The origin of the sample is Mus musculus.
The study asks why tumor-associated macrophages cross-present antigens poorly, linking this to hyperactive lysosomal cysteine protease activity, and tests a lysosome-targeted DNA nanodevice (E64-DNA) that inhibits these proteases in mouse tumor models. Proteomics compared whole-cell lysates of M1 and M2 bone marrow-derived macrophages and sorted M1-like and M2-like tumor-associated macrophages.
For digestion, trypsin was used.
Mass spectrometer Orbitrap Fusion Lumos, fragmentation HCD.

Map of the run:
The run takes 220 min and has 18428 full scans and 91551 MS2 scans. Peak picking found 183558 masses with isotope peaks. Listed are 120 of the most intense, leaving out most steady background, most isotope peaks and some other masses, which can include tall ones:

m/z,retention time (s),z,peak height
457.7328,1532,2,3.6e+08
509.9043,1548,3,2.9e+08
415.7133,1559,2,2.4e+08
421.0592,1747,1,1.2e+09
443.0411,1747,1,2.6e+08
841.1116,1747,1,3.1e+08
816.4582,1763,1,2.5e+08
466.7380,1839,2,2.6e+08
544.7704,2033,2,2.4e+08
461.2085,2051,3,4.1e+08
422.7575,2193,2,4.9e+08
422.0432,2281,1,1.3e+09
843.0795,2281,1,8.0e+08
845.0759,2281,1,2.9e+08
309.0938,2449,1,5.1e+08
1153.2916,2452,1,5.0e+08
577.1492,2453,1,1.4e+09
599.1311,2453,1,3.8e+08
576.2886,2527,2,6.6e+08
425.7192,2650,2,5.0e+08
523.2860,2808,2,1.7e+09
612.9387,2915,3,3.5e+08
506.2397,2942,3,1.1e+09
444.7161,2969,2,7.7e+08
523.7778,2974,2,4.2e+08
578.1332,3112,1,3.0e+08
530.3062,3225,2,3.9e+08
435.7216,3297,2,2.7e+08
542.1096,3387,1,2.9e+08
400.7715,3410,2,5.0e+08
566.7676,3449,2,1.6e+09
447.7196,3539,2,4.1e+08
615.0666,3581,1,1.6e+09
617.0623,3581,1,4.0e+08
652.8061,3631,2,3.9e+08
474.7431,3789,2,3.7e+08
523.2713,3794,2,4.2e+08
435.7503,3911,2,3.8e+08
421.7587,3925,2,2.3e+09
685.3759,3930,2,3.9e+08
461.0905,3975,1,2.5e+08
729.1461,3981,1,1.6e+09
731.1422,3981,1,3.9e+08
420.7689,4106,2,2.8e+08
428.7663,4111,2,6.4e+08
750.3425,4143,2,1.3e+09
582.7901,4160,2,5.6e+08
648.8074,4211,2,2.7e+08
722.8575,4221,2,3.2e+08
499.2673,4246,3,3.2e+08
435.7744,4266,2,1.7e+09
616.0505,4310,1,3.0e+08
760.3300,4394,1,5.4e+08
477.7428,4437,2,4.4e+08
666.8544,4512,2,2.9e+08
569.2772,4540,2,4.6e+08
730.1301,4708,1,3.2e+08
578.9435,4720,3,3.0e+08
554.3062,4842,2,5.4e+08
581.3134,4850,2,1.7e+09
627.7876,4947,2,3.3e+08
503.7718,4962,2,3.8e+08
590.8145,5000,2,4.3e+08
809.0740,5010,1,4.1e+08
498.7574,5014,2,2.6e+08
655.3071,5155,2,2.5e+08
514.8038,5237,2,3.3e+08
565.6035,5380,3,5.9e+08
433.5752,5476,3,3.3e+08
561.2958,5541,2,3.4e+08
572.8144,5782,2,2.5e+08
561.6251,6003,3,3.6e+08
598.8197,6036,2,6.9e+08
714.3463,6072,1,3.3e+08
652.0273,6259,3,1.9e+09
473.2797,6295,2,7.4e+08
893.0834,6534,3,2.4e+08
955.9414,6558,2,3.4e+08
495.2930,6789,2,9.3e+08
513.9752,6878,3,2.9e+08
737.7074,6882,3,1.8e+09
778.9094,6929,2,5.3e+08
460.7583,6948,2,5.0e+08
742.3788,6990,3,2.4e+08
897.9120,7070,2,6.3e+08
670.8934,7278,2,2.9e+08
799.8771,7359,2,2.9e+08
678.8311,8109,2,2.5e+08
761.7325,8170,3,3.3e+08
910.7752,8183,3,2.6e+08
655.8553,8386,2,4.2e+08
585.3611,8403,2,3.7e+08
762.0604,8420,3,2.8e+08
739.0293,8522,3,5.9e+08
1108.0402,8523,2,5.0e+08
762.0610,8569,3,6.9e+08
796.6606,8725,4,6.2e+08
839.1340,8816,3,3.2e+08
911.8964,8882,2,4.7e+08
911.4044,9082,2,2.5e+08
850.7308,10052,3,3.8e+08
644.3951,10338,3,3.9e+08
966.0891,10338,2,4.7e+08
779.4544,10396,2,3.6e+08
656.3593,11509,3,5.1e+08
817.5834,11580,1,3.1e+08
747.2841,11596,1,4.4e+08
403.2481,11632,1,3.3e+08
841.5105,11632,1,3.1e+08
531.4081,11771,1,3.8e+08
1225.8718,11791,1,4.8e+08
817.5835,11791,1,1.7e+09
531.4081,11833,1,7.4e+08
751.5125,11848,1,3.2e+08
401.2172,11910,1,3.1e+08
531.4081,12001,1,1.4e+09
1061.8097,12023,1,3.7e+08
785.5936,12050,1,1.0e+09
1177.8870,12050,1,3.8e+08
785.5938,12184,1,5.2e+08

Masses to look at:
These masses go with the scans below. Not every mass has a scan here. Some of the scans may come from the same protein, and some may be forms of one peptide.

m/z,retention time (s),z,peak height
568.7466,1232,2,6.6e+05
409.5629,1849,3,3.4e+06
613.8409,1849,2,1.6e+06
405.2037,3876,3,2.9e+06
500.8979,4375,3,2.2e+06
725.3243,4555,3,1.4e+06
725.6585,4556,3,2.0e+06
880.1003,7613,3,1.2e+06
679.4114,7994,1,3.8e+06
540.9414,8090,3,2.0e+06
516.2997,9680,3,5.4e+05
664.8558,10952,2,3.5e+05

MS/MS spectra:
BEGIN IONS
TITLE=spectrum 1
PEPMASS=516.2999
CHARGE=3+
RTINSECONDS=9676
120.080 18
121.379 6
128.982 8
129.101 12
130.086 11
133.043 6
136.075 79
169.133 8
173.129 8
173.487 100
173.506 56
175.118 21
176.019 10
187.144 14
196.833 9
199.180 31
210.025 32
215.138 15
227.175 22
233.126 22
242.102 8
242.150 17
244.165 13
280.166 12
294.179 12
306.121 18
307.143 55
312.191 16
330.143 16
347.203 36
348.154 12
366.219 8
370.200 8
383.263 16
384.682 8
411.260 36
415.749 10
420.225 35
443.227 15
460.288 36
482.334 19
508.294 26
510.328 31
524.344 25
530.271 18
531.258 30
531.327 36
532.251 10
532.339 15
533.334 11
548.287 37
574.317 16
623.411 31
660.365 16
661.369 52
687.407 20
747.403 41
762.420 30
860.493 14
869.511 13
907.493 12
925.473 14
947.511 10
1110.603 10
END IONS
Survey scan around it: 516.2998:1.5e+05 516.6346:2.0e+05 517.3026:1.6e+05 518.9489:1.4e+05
Candidates, best first:
1. LILPYSLSEAITAR - 0.99
Protein: Unconventional myosin-IXb (Myo9b, Q9QY06)
Explained peaks: 175.118 (y1 +R), 347.203 (y3 +TA), 460.288 (y4 +I), 531.327 (y5 +A), 660.365 (y6 +E), 747.403 (y7 +S), 860.493 (y8 +L), 947.511 (y9 +S), 227.175 (b2 +LI), 687.407 (b6), 869.511 (b8-H2O), 199.180 (a2), 330.143 (int. PYS-H2O), 348.154 (int. PYS), 136.075 (Y immonium)
Further peaks fit a co-eluting peptide: VPTLVLYTLQIC(+57.02)K, 3+, precursor 516.63. Ions: 307.143 (y2), 411.260 (b4), 420.225 (y3), 510.328 (b5), 548.287 (y4), 623.411 (b6), 661.369 (y5), 762.420 (y6)

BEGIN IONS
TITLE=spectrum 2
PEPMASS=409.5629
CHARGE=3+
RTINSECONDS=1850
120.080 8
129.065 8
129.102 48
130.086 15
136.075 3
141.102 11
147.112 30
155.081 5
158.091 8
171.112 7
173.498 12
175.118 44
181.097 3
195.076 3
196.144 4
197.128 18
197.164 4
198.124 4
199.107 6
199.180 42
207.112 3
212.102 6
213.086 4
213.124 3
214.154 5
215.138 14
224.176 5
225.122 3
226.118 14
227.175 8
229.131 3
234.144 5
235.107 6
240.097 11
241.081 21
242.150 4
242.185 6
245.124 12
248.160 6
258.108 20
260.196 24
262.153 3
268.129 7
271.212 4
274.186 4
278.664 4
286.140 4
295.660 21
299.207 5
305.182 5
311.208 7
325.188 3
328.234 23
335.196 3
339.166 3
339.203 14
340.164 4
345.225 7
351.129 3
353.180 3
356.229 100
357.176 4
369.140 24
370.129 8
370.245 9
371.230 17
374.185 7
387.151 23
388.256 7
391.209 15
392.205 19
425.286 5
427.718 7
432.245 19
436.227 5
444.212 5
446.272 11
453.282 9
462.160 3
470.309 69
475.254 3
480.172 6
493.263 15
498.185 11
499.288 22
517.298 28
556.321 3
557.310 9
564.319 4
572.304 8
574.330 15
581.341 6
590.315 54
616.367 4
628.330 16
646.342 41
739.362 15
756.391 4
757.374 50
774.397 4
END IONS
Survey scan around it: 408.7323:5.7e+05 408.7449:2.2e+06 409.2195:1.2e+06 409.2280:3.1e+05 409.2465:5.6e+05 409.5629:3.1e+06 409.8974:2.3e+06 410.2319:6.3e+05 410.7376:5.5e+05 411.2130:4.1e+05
Candidates, best first:
1. KLGGPQEEQIK - 0.99
Protein: Transaldolase (Taldo1, Q93092)
Explained peaks: 147.112 (y1 +K), 260.196 (y2 +I), 388.256 (y3 +Q), 517.298 (y4 +E), 646.342 (y5 +E), 774.397 (y6 +Q), 436.227 (y7^2 +P), 242.185 (b2 +KL), 299.207 (b3 +G), 356.229 (b4 +G), 453.282 (b5 +P), 581.341 (b6 +Q), 129.102 (y1-H2O), 130.086 (y1-NH3), 370.245 (y3-H2O), 371.230 (y3-NH3), 499.288 (y4-H2O), 628.330 (y5-H2O), 756.391 (y6-H2O), 757.374 (y6-NH3), 427.718 (y7-NH3^2), 224.176 (b2-H2O), 141.102 (b3-H2O^2), 339.203 (b4-NH3), 564.319 (b6-NH3), 271.212 (a3), 328.234 (a4), 425.286 (a5), 212.102 (int. GGP), 325.188 (int. LGGP), 340.164 (int. GGPQ), 369.140 (int. QEE-H2O), 387.151 (int. QEE)

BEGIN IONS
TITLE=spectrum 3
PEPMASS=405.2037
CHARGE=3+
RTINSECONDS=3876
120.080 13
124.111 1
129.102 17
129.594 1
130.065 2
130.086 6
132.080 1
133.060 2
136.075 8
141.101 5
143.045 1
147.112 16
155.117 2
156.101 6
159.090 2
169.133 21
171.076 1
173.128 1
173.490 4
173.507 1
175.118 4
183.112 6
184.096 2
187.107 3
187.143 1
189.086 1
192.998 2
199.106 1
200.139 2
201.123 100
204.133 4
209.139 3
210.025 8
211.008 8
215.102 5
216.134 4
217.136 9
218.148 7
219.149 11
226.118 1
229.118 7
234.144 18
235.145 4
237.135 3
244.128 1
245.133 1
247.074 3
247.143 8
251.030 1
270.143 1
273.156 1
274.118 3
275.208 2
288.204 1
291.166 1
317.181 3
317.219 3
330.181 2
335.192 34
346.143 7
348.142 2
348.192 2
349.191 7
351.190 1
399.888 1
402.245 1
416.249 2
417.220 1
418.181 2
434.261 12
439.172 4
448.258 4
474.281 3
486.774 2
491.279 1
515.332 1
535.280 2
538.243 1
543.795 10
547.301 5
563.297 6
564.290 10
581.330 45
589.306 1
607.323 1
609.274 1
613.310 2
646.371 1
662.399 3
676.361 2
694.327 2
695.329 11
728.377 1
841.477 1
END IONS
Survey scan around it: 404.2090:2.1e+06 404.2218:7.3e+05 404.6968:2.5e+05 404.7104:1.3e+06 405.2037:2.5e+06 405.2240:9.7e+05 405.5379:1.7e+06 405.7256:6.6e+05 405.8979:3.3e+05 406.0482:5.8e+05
Candidates, best first:
1. DWHVANTDKK - 0.70
Protein: Transaldolase (Taldo1, Q93092), if the peptide is right
Explained peaks: 147.112 (y1 +K), 275.208 (y2 +K), 491.279 (y4 +TD), 676.361 (y6 +AN), 439.172 (b3 +DWH), 538.243 (b4 +V), 609.274 (b5 +A), 129.102 (y1-H2O), 130.086 (y1-NH3), 129.594 (y2-NH3^2), 187.107 (y3-NH3^2), 274.118 (a2), 159.090 (W immonium)

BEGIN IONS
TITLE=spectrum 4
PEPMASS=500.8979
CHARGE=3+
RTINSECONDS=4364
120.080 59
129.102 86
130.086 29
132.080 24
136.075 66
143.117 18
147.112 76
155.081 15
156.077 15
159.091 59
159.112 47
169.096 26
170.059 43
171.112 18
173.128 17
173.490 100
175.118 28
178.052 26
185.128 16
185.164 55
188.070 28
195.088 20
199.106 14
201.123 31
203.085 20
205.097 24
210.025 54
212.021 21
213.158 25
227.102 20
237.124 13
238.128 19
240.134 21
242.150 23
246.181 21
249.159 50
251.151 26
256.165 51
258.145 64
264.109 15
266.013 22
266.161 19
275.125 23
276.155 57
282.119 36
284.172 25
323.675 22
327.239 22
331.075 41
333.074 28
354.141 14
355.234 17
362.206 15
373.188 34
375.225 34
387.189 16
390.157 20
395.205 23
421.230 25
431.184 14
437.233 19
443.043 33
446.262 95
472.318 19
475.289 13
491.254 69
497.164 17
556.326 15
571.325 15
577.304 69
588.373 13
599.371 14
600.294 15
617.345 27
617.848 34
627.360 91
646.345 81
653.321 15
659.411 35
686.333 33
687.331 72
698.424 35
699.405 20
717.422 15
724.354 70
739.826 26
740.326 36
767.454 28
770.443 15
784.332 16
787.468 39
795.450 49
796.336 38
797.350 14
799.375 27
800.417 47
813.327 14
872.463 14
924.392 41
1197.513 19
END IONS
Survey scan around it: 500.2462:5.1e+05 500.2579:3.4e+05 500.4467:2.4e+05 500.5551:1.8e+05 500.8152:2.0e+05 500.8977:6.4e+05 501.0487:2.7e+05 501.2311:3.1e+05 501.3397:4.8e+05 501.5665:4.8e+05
Candidates, best first:
1. WLHN(+0.98)EDQMAVEK - 0.90
Protein: Transaldolase (Taldo1, Q93092)
Explained peaks: 147.112 (y1 +K), 276.155 (y2 +E), 375.225 (y3 +V), 446.262 (y4 +A), 577.304 (y5 +M), 437.233 (b3 +WLH), 796.336 (b6 +N(+0.98)ED), 924.392 (b7 +Q), 129.102 (y1-H2O), 130.086 (y1-NH3), 258.145 (y2-H2O), 390.157 (b6-NH3^2), 159.091 (W immonium)

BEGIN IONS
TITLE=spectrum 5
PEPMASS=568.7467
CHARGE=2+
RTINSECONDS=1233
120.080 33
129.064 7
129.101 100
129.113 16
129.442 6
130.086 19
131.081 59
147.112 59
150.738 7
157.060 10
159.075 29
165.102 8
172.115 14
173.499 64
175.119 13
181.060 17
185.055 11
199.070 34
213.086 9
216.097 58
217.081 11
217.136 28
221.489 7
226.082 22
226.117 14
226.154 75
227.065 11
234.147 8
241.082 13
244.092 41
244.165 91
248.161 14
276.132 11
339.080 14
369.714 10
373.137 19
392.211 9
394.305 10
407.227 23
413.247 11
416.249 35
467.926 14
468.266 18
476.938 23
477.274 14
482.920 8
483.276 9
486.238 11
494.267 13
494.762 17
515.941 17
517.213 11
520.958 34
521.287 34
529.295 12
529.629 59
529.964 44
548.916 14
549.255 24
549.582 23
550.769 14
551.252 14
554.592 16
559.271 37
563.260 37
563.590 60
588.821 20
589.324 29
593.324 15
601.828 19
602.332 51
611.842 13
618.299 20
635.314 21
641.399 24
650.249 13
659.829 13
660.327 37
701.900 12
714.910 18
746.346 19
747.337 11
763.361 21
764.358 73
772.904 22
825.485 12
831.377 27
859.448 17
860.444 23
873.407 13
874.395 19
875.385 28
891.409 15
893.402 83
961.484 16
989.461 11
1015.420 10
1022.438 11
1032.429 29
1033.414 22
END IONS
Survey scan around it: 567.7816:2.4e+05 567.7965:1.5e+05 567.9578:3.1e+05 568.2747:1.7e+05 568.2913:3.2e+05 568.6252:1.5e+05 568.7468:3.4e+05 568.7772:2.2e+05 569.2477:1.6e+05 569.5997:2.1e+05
Candidates, best first:
1. NEEENNYPK - 0.99
Protein: Myeloid cell nuclear differentiation antigen-like protein (Mndal, D0QMC3)
Explained peaks: 147.112 (y1 +K), 244.165 (y2 +P), 407.227 (y3 +Y), 635.314 (y5 +NN), 764.358 (y6 +E), 893.402 (y7 +E), 1022.438 (y8 +E), 244.092 (b2 +NE), 373.137 (b3 +E), 129.101 (y1-H2O), 130.086 (y1-NH3), 226.154 (y2-H2O), 746.346 (y6-H2O), 747.337 (y6-NH3), 875.385 (y7-H2O), 226.082 (b2-H2O), 227.065 (b2-NH3), 216.097 (a2)

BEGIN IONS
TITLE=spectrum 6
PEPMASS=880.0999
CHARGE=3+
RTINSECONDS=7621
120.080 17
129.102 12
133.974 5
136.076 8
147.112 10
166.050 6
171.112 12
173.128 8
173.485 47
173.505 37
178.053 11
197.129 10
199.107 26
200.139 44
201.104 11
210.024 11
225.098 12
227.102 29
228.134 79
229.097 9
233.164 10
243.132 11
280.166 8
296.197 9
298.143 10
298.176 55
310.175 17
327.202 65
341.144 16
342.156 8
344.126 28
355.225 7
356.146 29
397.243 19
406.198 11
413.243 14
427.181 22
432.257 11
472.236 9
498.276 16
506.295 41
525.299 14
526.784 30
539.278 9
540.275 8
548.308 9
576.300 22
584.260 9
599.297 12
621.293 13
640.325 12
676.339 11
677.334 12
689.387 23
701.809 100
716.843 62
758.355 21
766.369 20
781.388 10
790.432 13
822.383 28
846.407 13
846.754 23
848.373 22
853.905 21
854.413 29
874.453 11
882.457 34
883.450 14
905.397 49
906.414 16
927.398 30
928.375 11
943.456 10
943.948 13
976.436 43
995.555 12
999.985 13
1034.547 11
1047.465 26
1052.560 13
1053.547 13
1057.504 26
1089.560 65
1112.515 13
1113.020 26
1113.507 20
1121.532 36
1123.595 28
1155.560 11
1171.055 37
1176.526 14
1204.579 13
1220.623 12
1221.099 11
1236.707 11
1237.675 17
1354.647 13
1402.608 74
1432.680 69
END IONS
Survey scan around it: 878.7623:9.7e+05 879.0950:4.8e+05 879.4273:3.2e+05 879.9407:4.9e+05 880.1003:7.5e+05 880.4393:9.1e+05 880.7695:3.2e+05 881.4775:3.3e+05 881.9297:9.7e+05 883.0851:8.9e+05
Candidates, best first:
1. TPVVQDLELGALPEEAAGGDEDREK - 0.99
Protein: a variant or close relative of Unconventional myosin-IXb (Myo9b, Q9QY06)
Explained peaks: 147.112 (y1 +K), 432.257 (y3 +RE), 676.339 (y5 +ED), 848.373 (y7 +GD), 905.397 (y8 +G), 976.436 (y9 +A), 1047.465 (y10 +A), 1176.526 (y11 +E), 1402.608 (y13 +PE), 701.809 (y13^2), 758.355 (y14^2 +L), 822.383 (y16^2 +GA), 943.456 (y18^2 +EL), 999.985 (y19^2 +L), 1057.504 (y20^2 +D), 1121.532 (y21^2 +Q), 1171.055 (y22^2 +V), 199.107 (b2 +TP), 298.176 (b3 +V), 397.243 (b4 +V), 525.299 (b5 +Q), 640.325 (b6 +D), 882.457 (b8 +LE), 995.555 (b9 +L), 1052.560 (b10 +G), 1123.595 (b11 +A), 1236.707 (b12 +L), 129.102 (y1-H2O), 1112.515 (y21-H2O^2), 1113.020 (y21-NH3^2), 280.166 (b3-H2O), 1034.547 (b10-H2O), 171.112 (a2), 296.197 (int. PVV), 327.202 (int. VVQ), 356.146 (int. PEE), 413.243 (int. LELG), 427.181 (int. PEEA)

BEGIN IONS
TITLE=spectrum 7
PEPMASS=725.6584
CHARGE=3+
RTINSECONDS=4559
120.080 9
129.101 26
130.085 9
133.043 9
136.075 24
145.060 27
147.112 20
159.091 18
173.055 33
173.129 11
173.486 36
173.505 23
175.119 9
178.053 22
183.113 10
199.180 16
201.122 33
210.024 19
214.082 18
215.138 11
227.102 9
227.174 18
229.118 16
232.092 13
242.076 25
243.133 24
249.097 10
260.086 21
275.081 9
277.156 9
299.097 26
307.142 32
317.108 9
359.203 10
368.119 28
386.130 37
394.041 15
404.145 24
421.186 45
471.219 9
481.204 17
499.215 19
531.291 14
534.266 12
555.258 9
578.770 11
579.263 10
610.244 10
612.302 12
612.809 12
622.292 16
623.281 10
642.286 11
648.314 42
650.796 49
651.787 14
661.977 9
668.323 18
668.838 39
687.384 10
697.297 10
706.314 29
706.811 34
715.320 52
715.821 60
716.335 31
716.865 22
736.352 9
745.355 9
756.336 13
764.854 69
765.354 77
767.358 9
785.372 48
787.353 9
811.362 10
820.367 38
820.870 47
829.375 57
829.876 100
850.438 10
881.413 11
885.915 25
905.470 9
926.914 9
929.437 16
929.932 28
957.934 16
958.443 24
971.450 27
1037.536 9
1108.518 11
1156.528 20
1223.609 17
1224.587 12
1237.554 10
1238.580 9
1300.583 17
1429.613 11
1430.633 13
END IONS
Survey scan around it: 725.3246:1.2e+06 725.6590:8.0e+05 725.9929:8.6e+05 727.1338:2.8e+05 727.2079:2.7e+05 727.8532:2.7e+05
Candidates, best first:
1. DGSGSIEVEGSGQWHNINC(+57.02)K picked at isotope +1 - 0.99
Protein: Myeloid cell nuclear differentiation antigen-like protein (Mndal, D0QMC3)
Explained peaks: 147.112 (y1 +K), 307.142 (y2 +C(+57.02)), 421.186 (y3 +N), 534.266 (y4 +I), 648.314 (y5 +N), 785.372 (y6 +H), 971.450 (y7 +W), 1156.528 (y9 +GQ), 578.770 (y9^2), 622.292 (y10^2 +S), 1300.583 (y11 +G), 650.796 (y11^2), 1429.613 (y12 +E), 715.320 (y12^2), 764.854 (y13^2 +V), 829.375 (y14^2 +E), 885.915 (y15^2 +I), 929.437 (y16^2 +S), 957.934 (y17^2 +G), 173.055 (b2 +DG), 260.086 (b3 +S), 317.108 (b4 +G), 404.145 (b5 +S), 129.101 (y1-H2O), 130.085 (y1-NH3), 642.286 (y11-NH3^2), 706.314 (y12-H2O^2), 706.811 (y12-NH3^2), 756.336 (y13-NH3^2), 820.367 (y14-H2O^2), 820.870 (y14-NH3^2), 242.076 (b3-H2O), 299.097 (b4-H2O), 386.130 (b5-H2O), 499.215 (b6-H2O), 145.060 (a2), 232.092 (a3), 173.129 (int. SI-CO), 183.113 (int. SI-H2O), 201.122 (int. SI), 215.138 (int. IE-CO), 229.118 (int. EV), 243.133 (int. IE), 275.081 (int. NC(+57.02)), 133.043 (C(cam) immonium), 159.091 (W immonium), 715.821 (y12^2 13C), 765.354 (y13^2 13C), 829.876 (y14^2 13C), 929.932 (y16^2 13C), 958.443 (y17^2 13C)

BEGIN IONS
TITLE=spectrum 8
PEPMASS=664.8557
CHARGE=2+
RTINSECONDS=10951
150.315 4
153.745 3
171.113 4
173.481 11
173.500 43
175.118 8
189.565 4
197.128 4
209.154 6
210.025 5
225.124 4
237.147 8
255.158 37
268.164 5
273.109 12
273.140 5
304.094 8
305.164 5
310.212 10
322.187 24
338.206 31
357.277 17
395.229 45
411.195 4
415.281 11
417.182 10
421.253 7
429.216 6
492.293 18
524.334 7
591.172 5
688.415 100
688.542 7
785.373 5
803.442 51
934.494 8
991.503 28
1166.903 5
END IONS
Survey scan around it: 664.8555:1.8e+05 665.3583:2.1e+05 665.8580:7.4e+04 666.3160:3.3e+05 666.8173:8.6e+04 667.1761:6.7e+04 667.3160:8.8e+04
Candidates, best first:
1. (-17.03)-QLIGMDPVAVFR - 0.99
Protein: Unconventional myosin-IXb (Myo9b, Q9QY06)
Explained peaks: 175.118 (y1 +R), 322.187 (y2 +F), 421.253 (y3 +V), 492.293 (y4 +A), 688.415 (y6 +PV), 803.442 (y7 +D), 991.503 (y9 +GM), 225.124 (b2 +(-17.03)-QL), 338.206 (b3 +I), 395.229 (b4 +G), 305.164 (y2-NH3), 197.128 (a2), 310.212 (a3), 171.113 (int. IG), 268.164 (int. PVA), 304.094 (int. GMD), 417.182 (int. IGMD)

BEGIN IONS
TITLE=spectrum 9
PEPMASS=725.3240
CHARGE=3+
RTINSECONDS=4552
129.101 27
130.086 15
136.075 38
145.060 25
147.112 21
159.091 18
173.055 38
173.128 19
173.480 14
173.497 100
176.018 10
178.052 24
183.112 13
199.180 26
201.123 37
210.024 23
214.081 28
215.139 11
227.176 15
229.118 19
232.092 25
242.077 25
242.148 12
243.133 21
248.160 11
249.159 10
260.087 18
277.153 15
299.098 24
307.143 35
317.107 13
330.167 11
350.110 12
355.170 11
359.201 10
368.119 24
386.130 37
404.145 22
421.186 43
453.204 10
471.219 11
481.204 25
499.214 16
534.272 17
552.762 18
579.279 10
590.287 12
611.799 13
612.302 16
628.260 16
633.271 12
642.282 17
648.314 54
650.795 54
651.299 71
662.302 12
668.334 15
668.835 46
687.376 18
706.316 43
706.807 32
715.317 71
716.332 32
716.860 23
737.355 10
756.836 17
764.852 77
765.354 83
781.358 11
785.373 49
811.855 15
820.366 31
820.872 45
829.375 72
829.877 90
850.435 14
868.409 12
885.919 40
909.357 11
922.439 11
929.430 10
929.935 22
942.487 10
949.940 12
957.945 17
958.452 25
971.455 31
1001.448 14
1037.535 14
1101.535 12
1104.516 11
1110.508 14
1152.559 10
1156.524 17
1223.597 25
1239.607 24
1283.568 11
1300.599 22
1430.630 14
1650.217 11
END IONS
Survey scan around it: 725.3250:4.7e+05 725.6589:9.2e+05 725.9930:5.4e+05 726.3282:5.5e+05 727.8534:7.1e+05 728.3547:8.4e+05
Candidates, best first:
1. DGSGSIEVEGSGQWHNINC(+57.02)K - 0.99
Protein: Myeloid cell nuclear differentiation antigen-like protein (Mndal, D0QMC3)
Explained peaks: 147.112 (y1 +K), 307.143 (y2 +C(+57.02)), 421.186 (y3 +N), 534.272 (y4 +I), 648.314 (y5 +N), 785.373 (y6 +H), 971.455 (y7 +W), 1156.524 (y9 +GQ), 1300.599 (y11 +GS), 650.795 (y11^2), 715.317 (y12^2 +E), 764.852 (y13^2 +V), 829.375 (y14^2 +E), 885.919 (y15^2 +I), 929.430 (y16^2 +S), 957.945 (y17^2 +G), 1001.448 (y18^2 +S), 173.055 (b2 +DG), 260.087 (b3 +S), 317.107 (b4 +G), 404.145 (b5 +S), 129.101 (y1-H2O), 130.086 (y1-NH3), 1283.568 (y11-NH3), 642.282 (y11-NH3^2), 706.316 (y12-H2O^2), 706.807 (y12-NH3^2), 820.366 (y14-H2O^2), 820.872 (y14-NH3^2), 242.077 (b3-H2O), 299.098 (b4-H2O), 386.130 (b5-H2O), 499.214 (b6-H2O), 628.260 (b7-H2O), 811.855 (b16-H2O^2), 145.060 (a2), 232.092 (a3), 173.128 (int. SI-CO), 183.112 (int. SI-H2O), 201.123 (int. SI), 215.139 (int. IE-CO), 229.118 (int. EV), 243.133 (int. IE), 330.167 (int. SIE), 159.091 (W immonium), 651.299 (y11^2 13C), 765.354 (y13^2 13C), 829.877 (y14^2 13C), 958.452 (y17^2 13C)

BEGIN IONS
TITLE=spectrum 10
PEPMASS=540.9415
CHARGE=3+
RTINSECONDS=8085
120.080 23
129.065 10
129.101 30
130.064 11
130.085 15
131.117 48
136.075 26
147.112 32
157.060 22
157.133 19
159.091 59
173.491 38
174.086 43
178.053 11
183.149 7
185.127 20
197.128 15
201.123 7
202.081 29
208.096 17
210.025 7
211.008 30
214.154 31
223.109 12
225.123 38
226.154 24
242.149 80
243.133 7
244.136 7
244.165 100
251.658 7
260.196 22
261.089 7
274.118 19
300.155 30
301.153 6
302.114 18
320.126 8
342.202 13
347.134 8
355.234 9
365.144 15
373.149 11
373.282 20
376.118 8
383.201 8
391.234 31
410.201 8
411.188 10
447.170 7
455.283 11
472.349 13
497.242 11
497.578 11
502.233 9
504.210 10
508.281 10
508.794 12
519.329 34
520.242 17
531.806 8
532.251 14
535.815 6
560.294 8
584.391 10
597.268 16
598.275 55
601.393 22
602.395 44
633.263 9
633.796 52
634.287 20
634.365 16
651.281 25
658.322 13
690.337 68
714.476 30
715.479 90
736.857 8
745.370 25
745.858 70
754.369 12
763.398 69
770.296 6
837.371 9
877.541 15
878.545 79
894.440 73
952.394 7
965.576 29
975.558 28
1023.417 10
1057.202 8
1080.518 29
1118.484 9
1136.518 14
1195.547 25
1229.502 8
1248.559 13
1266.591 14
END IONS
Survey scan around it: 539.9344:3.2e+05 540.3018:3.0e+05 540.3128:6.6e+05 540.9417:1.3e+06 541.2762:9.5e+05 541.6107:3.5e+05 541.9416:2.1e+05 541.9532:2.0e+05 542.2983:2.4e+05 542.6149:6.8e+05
Candidates, best first:
1. IQLADWMEDKFPK - 0.99
Protein: Myeloid cell nuclear differentiation antigen-like protein (Mndal, D0QMC3) (or a close relative)
Explained peaks: 147.112 (y1 +K), 244.165 (y2 +P), 391.234 (y3 +F), 519.329 (y4 +K), 763.398 (y6 +ED), 894.440 (y7 +M), 1080.518 (y8 +W), 1195.547 (y9 +D), 598.275 (y9^2), 1266.591 (y10 +A), 633.796 (y10^2), 690.337 (y11^2 +L), 754.369 (y12^2 +Q), 242.149 (b2 +IQ), 355.234 (b3 +L), 129.101 (y1-H2O), 130.085 (y1-NH3), 226.154 (y2-H2O), 251.658 (y4-NH3^2), 532.251 (y8-NH3^2), 745.858 (y12-NH3^2), 225.123 (b2-NH3), 214.154 (a2), 157.133 (int. LA-CO), 185.127 (int. LA), 261.089 (int. ME), 274.118 (int. DW-CO), 300.155 (int. LAD), 302.114 (int. DW), 373.149 (int. ADW), 376.118 (int. MED), 447.170 (int. WME), 504.210 (int. MEDK), 520.242 (int. EDKF), 120.080 (F immonium), 159.091 (W immonium)
Further peaks fit a co-eluting peptide: NSYLEVLLK, 2+, precursor 539.81. Ions: 202.081 (b2), 260.196 (y2), 365.144 (b3), 373.282 (y3), 472.349 (y4), 601.393 (y5), 714.476 (y6), 877.541 (y7)

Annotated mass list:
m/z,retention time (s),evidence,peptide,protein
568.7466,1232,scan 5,NEEENNYPK,Mndal
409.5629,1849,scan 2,KLGGPQEEQIK,Taldo1
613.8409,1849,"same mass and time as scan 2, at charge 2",KLGGPQEEQIK,Taldo1
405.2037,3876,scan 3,DWHVANTDKK (uncertain),"Taldo1, if the peptide is right"
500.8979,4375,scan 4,WLHN(+0.98)EDQMAVEK,Taldo1
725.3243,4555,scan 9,DGSGSIEVEGSGQWHNINC(+57.02)K,Mndal
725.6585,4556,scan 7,DGSGSIEVEGSGQWHNINC(+57.02)K picked at isotope +1,Mndal
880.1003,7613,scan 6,TPVVQDLELGALPEEAAGGDEDREK,a variant or close relative of Myo9b
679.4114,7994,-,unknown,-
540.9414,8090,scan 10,IQLADWMEDKFPK,Mndal (or a close relative)
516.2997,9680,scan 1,LILPYSLSEAITAR,Myo9b
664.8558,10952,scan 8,(-17.03)-QLIGMDPVAVFR,Myo9b

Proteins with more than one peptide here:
- Scans 1, 6 and 8: 3 peptides of Unconventional myosin-IXb (Myo9b, Q9QY06) or of its close relatives.
- Scans 2 and 4: 2 peptides of Transaldolase (Taldo1, Q93092). These scans cover residues 71-81 and 296-307 of its 337 residues. Scan 3 may belong here too.
- Scans 5, 7, 9 and 10: 3 peptides of Myeloid cell nuclear differentiation antigen-like protein (Mndal, D0QMC3). These scans cover residues 45-57, 448-467 and 518-526 of its 538 residues. 1 of the peptides could also come from a close relative.